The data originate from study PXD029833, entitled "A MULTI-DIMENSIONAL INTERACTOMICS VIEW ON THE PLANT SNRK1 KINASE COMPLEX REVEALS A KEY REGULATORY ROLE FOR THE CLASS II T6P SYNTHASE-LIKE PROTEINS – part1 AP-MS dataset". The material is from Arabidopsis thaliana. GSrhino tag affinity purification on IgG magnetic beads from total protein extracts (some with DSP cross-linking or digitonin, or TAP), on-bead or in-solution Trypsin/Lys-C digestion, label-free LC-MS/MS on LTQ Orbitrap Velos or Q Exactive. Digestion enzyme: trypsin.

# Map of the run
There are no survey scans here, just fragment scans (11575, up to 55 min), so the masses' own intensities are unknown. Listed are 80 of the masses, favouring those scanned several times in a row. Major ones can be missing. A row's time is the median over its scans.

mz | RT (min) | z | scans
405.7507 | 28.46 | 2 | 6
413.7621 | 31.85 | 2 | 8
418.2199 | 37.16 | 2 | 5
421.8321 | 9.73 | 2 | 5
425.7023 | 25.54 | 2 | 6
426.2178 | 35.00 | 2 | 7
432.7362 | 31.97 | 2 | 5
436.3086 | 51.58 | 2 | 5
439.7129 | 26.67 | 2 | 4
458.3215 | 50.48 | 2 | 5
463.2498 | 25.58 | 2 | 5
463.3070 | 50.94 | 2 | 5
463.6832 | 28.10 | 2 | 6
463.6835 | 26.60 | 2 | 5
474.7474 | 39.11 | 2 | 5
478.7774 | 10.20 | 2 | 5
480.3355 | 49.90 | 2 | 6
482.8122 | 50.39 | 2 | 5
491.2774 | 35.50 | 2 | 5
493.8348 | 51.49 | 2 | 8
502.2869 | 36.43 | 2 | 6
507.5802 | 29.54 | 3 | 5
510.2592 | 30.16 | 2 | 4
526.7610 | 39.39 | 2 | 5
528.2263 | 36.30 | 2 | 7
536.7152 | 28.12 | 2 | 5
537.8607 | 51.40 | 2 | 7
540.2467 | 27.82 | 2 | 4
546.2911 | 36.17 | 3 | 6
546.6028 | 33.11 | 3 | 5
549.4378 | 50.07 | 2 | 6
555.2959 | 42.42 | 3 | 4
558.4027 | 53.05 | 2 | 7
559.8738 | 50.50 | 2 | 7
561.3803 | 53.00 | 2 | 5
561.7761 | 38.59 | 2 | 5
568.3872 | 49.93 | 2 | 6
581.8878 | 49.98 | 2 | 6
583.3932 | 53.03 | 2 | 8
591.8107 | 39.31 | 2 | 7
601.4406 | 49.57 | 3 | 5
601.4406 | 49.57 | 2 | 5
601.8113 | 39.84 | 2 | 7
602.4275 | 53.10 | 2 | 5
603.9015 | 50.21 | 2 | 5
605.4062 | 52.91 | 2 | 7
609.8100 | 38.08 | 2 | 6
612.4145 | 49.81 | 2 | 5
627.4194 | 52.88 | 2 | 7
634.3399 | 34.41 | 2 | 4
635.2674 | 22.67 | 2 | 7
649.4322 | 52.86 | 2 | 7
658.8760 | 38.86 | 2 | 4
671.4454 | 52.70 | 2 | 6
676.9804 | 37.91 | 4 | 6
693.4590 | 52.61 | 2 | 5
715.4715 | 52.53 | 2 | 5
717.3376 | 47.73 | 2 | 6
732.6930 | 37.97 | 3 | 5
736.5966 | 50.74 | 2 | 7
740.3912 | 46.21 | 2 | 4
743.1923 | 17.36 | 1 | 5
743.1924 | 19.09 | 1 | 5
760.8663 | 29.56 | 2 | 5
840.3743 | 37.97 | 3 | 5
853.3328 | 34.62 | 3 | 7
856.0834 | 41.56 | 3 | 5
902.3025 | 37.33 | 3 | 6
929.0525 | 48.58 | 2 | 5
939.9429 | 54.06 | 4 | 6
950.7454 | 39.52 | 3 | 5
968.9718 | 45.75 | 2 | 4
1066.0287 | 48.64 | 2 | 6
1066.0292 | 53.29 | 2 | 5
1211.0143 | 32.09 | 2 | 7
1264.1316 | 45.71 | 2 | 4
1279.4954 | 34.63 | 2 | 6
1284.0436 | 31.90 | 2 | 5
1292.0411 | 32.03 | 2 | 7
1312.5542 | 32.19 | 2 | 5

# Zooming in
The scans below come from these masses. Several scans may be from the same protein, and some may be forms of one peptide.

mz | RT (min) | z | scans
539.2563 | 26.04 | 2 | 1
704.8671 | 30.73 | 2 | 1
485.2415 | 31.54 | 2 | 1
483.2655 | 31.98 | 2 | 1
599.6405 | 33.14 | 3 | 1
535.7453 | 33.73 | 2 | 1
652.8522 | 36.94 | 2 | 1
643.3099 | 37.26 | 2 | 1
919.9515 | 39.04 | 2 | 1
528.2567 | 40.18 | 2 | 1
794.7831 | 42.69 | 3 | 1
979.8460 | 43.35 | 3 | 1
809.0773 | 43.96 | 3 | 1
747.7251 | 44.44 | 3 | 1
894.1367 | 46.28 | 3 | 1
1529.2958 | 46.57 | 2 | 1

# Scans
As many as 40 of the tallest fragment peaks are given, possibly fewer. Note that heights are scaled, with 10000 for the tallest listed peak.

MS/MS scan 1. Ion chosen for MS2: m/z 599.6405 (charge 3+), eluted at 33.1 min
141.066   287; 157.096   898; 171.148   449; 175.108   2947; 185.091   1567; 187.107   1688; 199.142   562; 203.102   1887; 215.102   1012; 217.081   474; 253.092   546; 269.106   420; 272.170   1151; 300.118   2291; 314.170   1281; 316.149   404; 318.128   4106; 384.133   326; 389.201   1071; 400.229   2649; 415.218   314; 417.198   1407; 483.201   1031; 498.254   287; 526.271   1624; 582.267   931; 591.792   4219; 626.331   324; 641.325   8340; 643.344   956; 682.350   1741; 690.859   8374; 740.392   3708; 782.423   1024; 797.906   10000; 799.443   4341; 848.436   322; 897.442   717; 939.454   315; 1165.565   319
Candidates:
1. TTDVVVMHDGVTNRPR 99%
Source protein: RNA-binding protein 1 (RBP1, Q9C652)
Ions assigned: internal GV 157.10 | internal VV-CO 171.15 | a2 175.11 | b2-H2O 185.09 | internal DV-CO 187.11 | internal VV 199.14 | b2 203.10 | internal DV 215.10 | internal TD 217.08 | internal HD 253.09 | internal MH 269.11 | y2 272.17 | b3-H2O 300.12 | internal DVV 314.17 | internal TDV 316.15 | b3 318.13 | internal MHD 384.13 | a4 389.20 | y7(2+) 400.23 | internal TDVV 415.22 | b4 417.20 | internal VMHD 483.20 | b5-H2O 498.25 | y9(2+) 526.27 | y10(2+) 591.79 | y5-NH3 626.33 | y11(2+) 641.33 | y12-NH3(2+) 682.35 | y12(2+) 690.86 | y13(2+) 740.39 | y7-NH3 782.42 | y14(2+) 797.91 | y7 799.44 | y15(2+) 848.44 | y8-NH3 897.44

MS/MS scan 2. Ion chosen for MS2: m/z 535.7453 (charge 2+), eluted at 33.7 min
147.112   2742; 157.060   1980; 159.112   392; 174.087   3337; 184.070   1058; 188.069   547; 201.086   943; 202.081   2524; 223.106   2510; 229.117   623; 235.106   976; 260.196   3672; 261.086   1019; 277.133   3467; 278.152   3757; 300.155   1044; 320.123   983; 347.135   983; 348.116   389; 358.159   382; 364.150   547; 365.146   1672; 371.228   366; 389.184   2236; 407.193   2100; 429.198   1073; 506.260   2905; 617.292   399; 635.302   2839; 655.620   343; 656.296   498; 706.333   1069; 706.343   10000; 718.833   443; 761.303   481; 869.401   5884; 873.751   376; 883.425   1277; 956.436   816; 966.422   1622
Candidates:
1. NSYAEVEMK 99%
Source protein: Protein RRC1 (RRC1, Q9C5J3)
Ions assigned: y1 147.11 | a2 174.09 | b2-H2O 184.07 | internal AE 201.09 | b2 202.08 | internal EV 229.12 | internal YA 235.11 | y2 278.15 | internal AEV 300.16 | b3-H2O 347.14 | b3-NH3 348.12 | internal EVE 358.16 | internal YAE 364.15 | b3 365.15 | y3-H2O 389.18 | y3 407.19 | internal AEVE 429.20 | y4 506.26 | y5-H2O 617.29 | y5 635.30 | y6 706.34 | y7 869.40 | y8 956.44

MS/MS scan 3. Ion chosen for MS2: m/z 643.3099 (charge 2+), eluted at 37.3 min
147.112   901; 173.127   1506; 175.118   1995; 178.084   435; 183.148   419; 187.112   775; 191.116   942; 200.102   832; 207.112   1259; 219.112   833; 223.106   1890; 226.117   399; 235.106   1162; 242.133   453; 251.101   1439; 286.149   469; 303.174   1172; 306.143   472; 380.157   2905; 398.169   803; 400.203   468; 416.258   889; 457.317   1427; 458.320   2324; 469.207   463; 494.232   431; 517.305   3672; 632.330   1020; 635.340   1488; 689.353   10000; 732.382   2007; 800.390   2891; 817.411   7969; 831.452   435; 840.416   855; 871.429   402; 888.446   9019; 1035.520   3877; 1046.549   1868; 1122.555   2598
Candidates:
1. YSFAQGDTLQR 99%
Source protein: Protein RRC1 (RRC1, Q9C5J3) (or a close relative)
Ions assigned: y1 175.12 | internal FA-CO 191.12 | internal AQ 200.10 | internal SF-CO 207.11 | internal FA 219.11 | a2 223.11 | internal SF 235.11 | b2 251.10 | y2-NH3 286.15 | y2 303.17 | internal SFA 306.14 | b3-H2O 380.16 | b3 398.17 | y7-H2O(2+) 400.20 | y3 416.26 | b4 469.21 | y4 517.31 | y5 632.33 | y6 689.35 | y7-NH3 800.39 | y7 817.41 | y8-NH3 871.43 | y8 888.45 | y9 1035.52 | y10 1122.56

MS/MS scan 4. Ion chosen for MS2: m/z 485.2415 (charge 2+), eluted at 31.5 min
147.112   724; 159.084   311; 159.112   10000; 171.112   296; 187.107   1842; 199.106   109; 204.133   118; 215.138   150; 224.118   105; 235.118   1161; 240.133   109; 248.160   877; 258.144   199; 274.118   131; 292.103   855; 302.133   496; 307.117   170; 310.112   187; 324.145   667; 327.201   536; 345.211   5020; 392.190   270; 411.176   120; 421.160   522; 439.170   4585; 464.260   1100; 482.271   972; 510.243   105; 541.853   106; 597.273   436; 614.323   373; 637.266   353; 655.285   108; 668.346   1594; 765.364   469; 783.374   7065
Candidates:
1. SVDWHPTK 99%
Source protein: Flowering time control protein FY (FY, Q6NLV4)
Ions assigned: y1 147.11 | a2 159.11 | internal PT-CO 171.11 | b2 187.11 | internal PT 199.11 | internal HP 235.12 | y2 248.16 | b3 302.13 | internal WH 324.15 | y3-H2O 327.20 | y3 345.21 | y6(2+) 392.19 | internal DWH 439.17 | y4-H2O 464.26 | y4 482.27 | y5 668.35 | y6-H2O 765.36 | y6 783.37

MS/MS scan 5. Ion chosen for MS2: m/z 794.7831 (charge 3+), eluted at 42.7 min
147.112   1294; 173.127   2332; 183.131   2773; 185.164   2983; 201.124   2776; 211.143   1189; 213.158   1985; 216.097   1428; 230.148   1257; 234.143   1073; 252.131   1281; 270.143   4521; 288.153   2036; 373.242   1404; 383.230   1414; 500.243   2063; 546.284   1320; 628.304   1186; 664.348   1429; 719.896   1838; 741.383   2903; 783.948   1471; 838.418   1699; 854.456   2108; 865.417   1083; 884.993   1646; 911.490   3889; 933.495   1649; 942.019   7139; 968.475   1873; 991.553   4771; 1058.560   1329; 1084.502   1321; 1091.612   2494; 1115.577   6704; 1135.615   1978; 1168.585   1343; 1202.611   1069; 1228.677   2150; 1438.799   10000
Candidates:
1. LSSLVNTTKPIIGFGLLQHESK 99%
Source protein: F7F22.4 (Q9SHN6)
Ions assigned: y1 147.11 | a2 173.13 | internal LV-CO 185.16 | b2 201.12 | internal PI 211.14 | internal LV 213.16 | internal NT 216.10 | internal TK 230.15 | y2 234.14 | b3-H2O 270.14 | b3 288.15 | b4-H2O 383.23 | y4 500.24 | y5 628.30 | y13(2+) 719.90 | y6 741.38 | y14(2+) 783.95 | y16(2+) 884.99 | y8 911.49 | y17-NH3(2+) 933.50 | y17(2+) 942.02 | y18(2+) 991.55 | y9 1058.56 | y20(2+) 1091.61 | y10 1115.58 | y13 1438.80

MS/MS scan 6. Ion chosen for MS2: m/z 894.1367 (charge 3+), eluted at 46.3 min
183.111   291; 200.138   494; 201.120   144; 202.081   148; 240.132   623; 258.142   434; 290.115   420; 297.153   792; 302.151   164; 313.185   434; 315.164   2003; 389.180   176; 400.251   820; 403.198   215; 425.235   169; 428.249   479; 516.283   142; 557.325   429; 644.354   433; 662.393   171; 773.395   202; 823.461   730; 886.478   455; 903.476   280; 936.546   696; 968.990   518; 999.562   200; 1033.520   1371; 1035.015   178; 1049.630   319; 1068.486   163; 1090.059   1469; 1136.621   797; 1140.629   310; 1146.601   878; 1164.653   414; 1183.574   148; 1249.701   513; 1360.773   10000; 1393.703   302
Candidates:
1. VTGMLLEMDQAEILHLLESPEALK 99%
Source protein: Polyadenylate-binding protein 5 (PAB5, Q05196)
Ions assigned: b2-H2O 183.11 | b2 201.12 | b3-H2O 240.13 | b3 258.14 | internal TGM 290.12 | internal GML 302.15 | b4 389.18 | internal TGML 403.20 | y5 557.33 | y6 644.35 | y7 773.40 | y8 886.48 | y16(2+) 903.48 | y17(2+) 968.99 | y9 999.56 | y18(2+) 1033.52 | y19(2+) 1090.06 | y10 1136.62 | y20(2+) 1146.60 | y11 1249.70
Further peaks fit a co-eluting peptide: ISNIPVDLIFTSSLIR [z=2] - b3 315.16 | b4 428.25 | y7 823.46 | y8 936.55 | y9 1049.63 | y10 1164.65 | y12 1360.77

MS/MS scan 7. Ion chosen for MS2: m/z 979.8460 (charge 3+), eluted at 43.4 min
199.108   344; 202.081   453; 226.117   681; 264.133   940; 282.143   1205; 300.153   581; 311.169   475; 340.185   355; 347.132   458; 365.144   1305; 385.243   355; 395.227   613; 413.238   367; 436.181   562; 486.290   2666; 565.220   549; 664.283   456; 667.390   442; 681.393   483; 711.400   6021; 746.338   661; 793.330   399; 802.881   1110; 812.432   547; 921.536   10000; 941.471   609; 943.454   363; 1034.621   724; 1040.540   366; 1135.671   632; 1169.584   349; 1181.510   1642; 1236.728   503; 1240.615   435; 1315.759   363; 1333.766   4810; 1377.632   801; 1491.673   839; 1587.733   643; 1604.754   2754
Candidates:
1. NSYAEVEMKEPVNLPTTIPIPQPELK 99%
Source protein: Protein RRC1 (RRC1, Q9C5J3)
Ions assigned: internal PT 199.11 | b2 202.08 | internal PQ 226.12 | internal AEV-H2O 282.14 | internal AEV 300.15 | internal PVN 311.17 | internal PEL 340.19 | b3-H2O 347.13 | b3 365.14 | internal LPTT 413.24 | b4 436.18 | y4 486.29 | b5 565.22 | y12(2+) 667.39 | y6 711.40 | b13(2+) 746.34 | b7 793.33 | b14(2+) 802.88 | y8 921.54 | b17-H2O(2+) 943.45 | y9 1034.62 | y10 1135.67 | b10 1181.51 | y12-H2O 1315.76 | y12 1333.77 | b12 1377.63 | b13 1491.67 | b14-NH3 1587.73 | b14 1604.75

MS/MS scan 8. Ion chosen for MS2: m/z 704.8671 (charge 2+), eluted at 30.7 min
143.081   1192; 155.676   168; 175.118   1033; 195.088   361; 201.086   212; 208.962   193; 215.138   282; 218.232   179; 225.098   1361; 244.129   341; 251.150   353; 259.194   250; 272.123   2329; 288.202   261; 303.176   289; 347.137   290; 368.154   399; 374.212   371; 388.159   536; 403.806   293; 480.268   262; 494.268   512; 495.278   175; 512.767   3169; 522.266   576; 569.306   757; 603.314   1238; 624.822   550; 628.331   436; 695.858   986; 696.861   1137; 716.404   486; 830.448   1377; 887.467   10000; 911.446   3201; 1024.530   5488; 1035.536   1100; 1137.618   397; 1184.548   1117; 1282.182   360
Candidates:
1. AAELHGNLTQAQR 99%
Source protein: DEAD-box ATP-dependent RNA helicase 28 (RH28, Q9ZRZ8)
Ions assigned: b2 143.08 | y1 175.12 | internal HG 195.09 | internal AE 201.09 | internal LT 215.14 | a3 244.13 | internal LH 251.15 | b3 272.12 | y2 303.18 | y3 374.21 | a5 494.27 | y9(2+) 512.77 | b5 522.27 | y10(2+) 569.31 | y5 603.31 | y11-H2O(2+) 624.82 | precursor-H2O(2+) 695.86 | y6 716.40 | y7 830.45 | y8 887.47 | y9 1024.53 | y10 1137.62

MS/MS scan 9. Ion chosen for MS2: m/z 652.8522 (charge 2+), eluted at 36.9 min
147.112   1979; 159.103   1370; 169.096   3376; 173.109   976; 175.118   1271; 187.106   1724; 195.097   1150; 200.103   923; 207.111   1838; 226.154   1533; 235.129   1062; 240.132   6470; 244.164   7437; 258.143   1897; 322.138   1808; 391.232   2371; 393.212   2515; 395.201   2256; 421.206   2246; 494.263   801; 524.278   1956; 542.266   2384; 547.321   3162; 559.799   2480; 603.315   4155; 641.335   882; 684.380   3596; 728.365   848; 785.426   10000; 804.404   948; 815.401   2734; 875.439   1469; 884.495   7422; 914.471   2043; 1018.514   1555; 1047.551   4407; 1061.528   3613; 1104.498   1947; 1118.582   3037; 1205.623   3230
Candidates:
1. VSAYVTHGVFPK 99%
Source protein: Ribose-phosphate pyrophosphokinase 4 (PRS4, Q680A5)
Ions assigned: y1 147.11 | b2-H2O 169.10 | b2 187.11 | y2-H2O 226.15 | b3-H2O 240.13 | y2 244.16 | b3 258.14 | internal SAY 322.14 | y3 391.23 | y7(2+) 393.21 | internal VTHG 395.20 | b4 421.21 | y9(2+) 524.28 | y5 547.32 | y10(2+) 559.80 | y11(2+) 603.32 | y6 684.38 | y7 785.43 | b8 815.40 | y8 884.50 | b9 914.47 | y9 1047.55 | b10 1061.53 | y10 1118.58 | y11 1205.62

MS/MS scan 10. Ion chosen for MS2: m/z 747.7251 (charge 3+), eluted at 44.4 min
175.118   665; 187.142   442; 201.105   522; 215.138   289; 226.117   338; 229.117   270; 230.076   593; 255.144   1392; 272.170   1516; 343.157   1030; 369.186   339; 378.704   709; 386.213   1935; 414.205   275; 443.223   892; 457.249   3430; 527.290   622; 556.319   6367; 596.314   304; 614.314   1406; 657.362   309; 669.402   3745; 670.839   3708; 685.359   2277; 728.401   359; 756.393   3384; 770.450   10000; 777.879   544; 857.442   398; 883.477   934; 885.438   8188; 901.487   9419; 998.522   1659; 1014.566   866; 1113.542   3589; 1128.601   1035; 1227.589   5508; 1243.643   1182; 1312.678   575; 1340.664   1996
Candidates:
1. RAGELSAAEIDNLMTIVANPR 99%
Source protein: Small ribosomal subunit protein uS13z/uS13y/uS13x (RPS18A, P34788)
Ions assigned: y1 175.12 | internal TI-CO 187.14 | internal TI 215.14 | internal ID 229.12 | internal DN 230.08 | y2-NH3 255.14 | y2 272.17 | internal IDN 343.16 | y3-NH3 369.19 | b8(2+) 378.70 | y3 386.21 | b4 414.21 | b9(2+) 443.22 | y4 457.25 | b5 527.29 | y5 556.32 | b6-H2O 596.31 | b6 614.31 | a7 657.36 | y6 669.40 | b13(2+) 670.84 | b7 685.36 | a8 728.40 | b8 756.39 | y7 770.45 | b15-H2O(2+) 777.88 | a9 857.44 | y8-H2O 883.48 | b9 885.44 | y8 901.49 | b10 998.52 | y9 1014.57 | b11 1113.54 | y10 1128.60 | b12 1227.59 | y11 1243.64 | a13 1312.68 | b13 1340.66

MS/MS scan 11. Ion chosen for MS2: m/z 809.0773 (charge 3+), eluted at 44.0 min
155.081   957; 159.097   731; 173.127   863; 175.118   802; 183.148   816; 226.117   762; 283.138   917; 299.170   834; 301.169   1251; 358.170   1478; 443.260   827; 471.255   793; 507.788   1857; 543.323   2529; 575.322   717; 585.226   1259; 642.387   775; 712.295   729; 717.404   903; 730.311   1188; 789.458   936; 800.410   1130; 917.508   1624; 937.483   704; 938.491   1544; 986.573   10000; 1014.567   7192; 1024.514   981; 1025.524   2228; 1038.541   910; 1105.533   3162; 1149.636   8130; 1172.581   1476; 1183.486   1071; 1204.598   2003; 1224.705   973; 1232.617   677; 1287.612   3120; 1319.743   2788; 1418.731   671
Candidates:
1. QPDNFQPSEASPIPGAFVPGLTR 90%
Source protein: Flowering time control protein FY (FY, Q6NLV4)
Ions assigned: y1 175.12 | b2 226.12 | y10(2+) 507.79 | y5 543.32 | b5-NH3 585.23 | y6 642.39 | b6-H2O 712.30 | b6 730.31 | y7 789.46 | y9 917.51 | y10 1014.57 | b11-H2O 1183.49 | y12 1224.71

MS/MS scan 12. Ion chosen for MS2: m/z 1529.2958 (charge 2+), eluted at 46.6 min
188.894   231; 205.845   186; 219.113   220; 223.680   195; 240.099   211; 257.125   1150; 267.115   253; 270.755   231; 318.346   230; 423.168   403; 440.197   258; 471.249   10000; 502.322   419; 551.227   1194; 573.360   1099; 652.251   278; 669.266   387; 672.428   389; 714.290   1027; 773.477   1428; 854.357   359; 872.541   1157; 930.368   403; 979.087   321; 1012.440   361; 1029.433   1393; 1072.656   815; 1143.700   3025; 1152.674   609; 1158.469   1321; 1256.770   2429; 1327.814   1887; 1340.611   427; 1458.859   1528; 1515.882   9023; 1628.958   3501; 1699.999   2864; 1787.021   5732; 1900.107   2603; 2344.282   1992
Candidates:
1. YMQQYTDVELSALGMAIATVVTVAEILK 99%
Source protein: Alba DNA/RNA-binding protein (IRP5, Q9LP53)
Ions assigned: internal QQ 257.13 | a2 267.12 | b3 423.17 | y4 502.32 | b4 551.23 | y5 573.36 | y6 672.43 | b5 714.29 | y7 773.48 | y8 872.54 | b7 930.37 | b8 1029.43 | y10 1072.66 | y11 1143.70 | b9 1158.47 | y12 1256.77 | y13 1327.81 | y14 1458.86 | y15 1515.88 | y16 1628.96 | y17 1700.00 | y18 1787.02 | y19 1900.11 | y23 2344.28

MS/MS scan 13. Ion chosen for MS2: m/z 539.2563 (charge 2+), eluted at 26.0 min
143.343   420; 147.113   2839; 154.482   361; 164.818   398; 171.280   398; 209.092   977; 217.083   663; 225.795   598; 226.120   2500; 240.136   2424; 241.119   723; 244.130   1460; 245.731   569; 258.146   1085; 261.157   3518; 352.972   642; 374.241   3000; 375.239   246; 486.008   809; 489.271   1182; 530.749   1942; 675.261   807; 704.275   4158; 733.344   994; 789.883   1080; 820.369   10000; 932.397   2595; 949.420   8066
Candidates:
1. KESEDDLNK 99%
Source protein: Protein BASIC PENTACYSTEINE6 (BPC6, Q8L999)
Ions assigned: y1 147.11 | internal ES 217.08 | b2-H2O 240.14 | b2-NH3 241.12 | y2-NH3 244.13 | b2 258.15 | y2 261.16 | y3 374.24 | y4 489.27 | precursor-NH3(2+) 530.75 | b6 704.28 | y6 733.34 | y7 820.37 | y8-NH3 932.40 | y8 949.42

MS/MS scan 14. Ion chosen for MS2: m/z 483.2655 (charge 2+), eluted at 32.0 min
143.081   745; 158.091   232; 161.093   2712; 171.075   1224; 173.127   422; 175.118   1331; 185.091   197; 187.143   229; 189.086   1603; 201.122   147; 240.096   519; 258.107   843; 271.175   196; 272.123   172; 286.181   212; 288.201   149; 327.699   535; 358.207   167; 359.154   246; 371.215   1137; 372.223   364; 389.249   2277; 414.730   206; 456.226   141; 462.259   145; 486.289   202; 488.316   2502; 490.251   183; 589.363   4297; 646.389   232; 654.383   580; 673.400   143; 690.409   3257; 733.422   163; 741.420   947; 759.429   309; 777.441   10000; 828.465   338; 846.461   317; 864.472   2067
Candidates:
1. TSSSTILTR 75%
2. TSSTSILTR 10%
The order of two neighbouring residues is in doubt.
Source protein: FAF domain-containing protein (C24_LOCUS16561, A0A5S9XN76), if the peptide is right
Ions assigned under the best match: y1-NH3 158.09 | a2 161.09 | b2-H2O 171.08 | y1 175.12 | b2 189.09 | b3-H2O 258.11 | y3-NH3 372.22 | y3 389.25 | y6 690.41 | y7-H2O 759.43 | y7 777.44 | y8-H2O 846.46 | y8 864.47

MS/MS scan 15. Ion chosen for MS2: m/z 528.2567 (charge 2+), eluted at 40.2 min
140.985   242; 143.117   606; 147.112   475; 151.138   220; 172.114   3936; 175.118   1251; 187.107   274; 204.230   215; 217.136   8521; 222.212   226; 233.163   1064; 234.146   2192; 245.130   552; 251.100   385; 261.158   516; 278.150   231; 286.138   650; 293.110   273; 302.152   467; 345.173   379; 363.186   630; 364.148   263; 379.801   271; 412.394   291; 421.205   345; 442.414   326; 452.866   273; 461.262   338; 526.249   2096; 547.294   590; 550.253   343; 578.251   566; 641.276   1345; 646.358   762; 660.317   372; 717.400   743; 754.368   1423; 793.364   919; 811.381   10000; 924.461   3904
Candidates:
1. MLGLDYESK 99%
Source protein: Probable alpha,alpha-trehalose-phosphate synthase [UDP-forming] 8 (TPS8, Q0WUI9) (or a close relative)
Ions assigned: y1 147.11 | a2 217.14 | y2 234.15 | b2 245.13 | internal GLD 286.14 | internal YE 293.11 | b3 302.15 | y3-H2O 345.17 | y3 363.19 | y4 526.25 | y5 641.28 | y6 754.37 | y7-H2O 793.36 | y7 811.38 | y8 924.46

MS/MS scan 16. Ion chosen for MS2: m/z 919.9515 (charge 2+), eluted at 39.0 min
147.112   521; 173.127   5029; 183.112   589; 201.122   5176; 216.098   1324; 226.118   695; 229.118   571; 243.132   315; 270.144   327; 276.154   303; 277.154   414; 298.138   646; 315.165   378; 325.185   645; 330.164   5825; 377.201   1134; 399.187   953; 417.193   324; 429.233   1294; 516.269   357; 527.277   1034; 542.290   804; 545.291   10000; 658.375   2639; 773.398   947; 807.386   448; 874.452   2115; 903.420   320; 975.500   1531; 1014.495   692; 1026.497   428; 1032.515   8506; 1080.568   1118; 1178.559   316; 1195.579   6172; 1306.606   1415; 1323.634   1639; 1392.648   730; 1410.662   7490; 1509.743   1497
Candidates:
1. SIEVSQYGTTDLPATEK 99%
Source protein: Protein OXIDATIVE STRESS 3 LIKE 4 (O3L4, Q8L9W8)
Ions assigned: y1 147.11 | a2 173.13 | b2-H2O 183.11 | b2 201.12 | internal SQ 216.10 | internal EV 229.12 | internal IE 243.13 | internal PAT 270.14 | y2 276.15 | internal VSQ 315.17 | b3 330.16 | y3 377.20 | internal PATE 399.19 | b4 429.23 | b5 516.27 | y5-H2O 527.28 | y5 545.29 | y6 658.38 | y7 773.40 | b7 807.39 | y8 874.45 | y9 975.50 | y10 1032.52 | y11-NH3 1178.56 | y11 1195.58 | y12-NH3 1306.61 | y12 1323.63 | y13-H2O 1392.65 | y13 1410.66 | y14 1509.74

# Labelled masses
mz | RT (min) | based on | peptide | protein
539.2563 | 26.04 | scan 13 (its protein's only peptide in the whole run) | KESEDDLNK | BPC6 (rests on one peptide)
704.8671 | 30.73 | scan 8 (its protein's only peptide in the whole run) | AAELHGNLTQAQR | RH28 (rests on one peptide)
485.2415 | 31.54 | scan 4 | SVDWHPTK | FY
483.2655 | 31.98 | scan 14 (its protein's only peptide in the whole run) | TSSSTILTR (uncertain) | FAF domain-containing protein (A0A5S9XN76), if the peptide is right (rests on one peptide)
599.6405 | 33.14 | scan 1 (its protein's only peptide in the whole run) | TTDVVVMHDGVTNRPR | RBP1 (rests on one peptide)
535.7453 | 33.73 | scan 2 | NSYAEVEMK | RRC1
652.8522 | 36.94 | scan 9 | VSAYVTHGVFPK | PRS4
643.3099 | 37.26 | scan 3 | YSFAQGDTLQR | RRC1 (or a close relative)
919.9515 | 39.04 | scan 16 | SIEVSQYGTTDLPATEK | O3L4
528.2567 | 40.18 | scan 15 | MLGLDYESK | TPS8 (or a close relative)
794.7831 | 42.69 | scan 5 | LSSLVNTTKPIIGFGLLQHESK | F7F22.4 (Q9SHN6)
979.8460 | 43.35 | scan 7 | NSYAEVEMKEPVNLPTTIPIPQPELK | RRC1
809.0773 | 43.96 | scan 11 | QPDNFQPSEASPIPGAFVPGLTR | FY
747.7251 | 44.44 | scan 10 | RAGELSAAEIDNLMTIVANPR | RPS18A
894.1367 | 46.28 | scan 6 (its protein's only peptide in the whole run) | VTGMLLEMDQAEILHLLESPEALK | PAB5 (rests on one peptide)
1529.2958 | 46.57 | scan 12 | YMQQYTDVELSALGMAIATVVTVAEILK | IRP5

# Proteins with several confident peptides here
- Scans 2, 3 and 7: 3 peptides of Protein RRC1 (RRC1, Q9C5J3). These scans cover residues 377-387 and 701-726 of its 946 residues. 1 of the peptides could also come from a close relative.
- Scans 4 and 11: 2 peptides of Flowering time control protein FY (FY, Q6NLV4). These scans cover residues 254-261 and 431-453 of its 647 residues.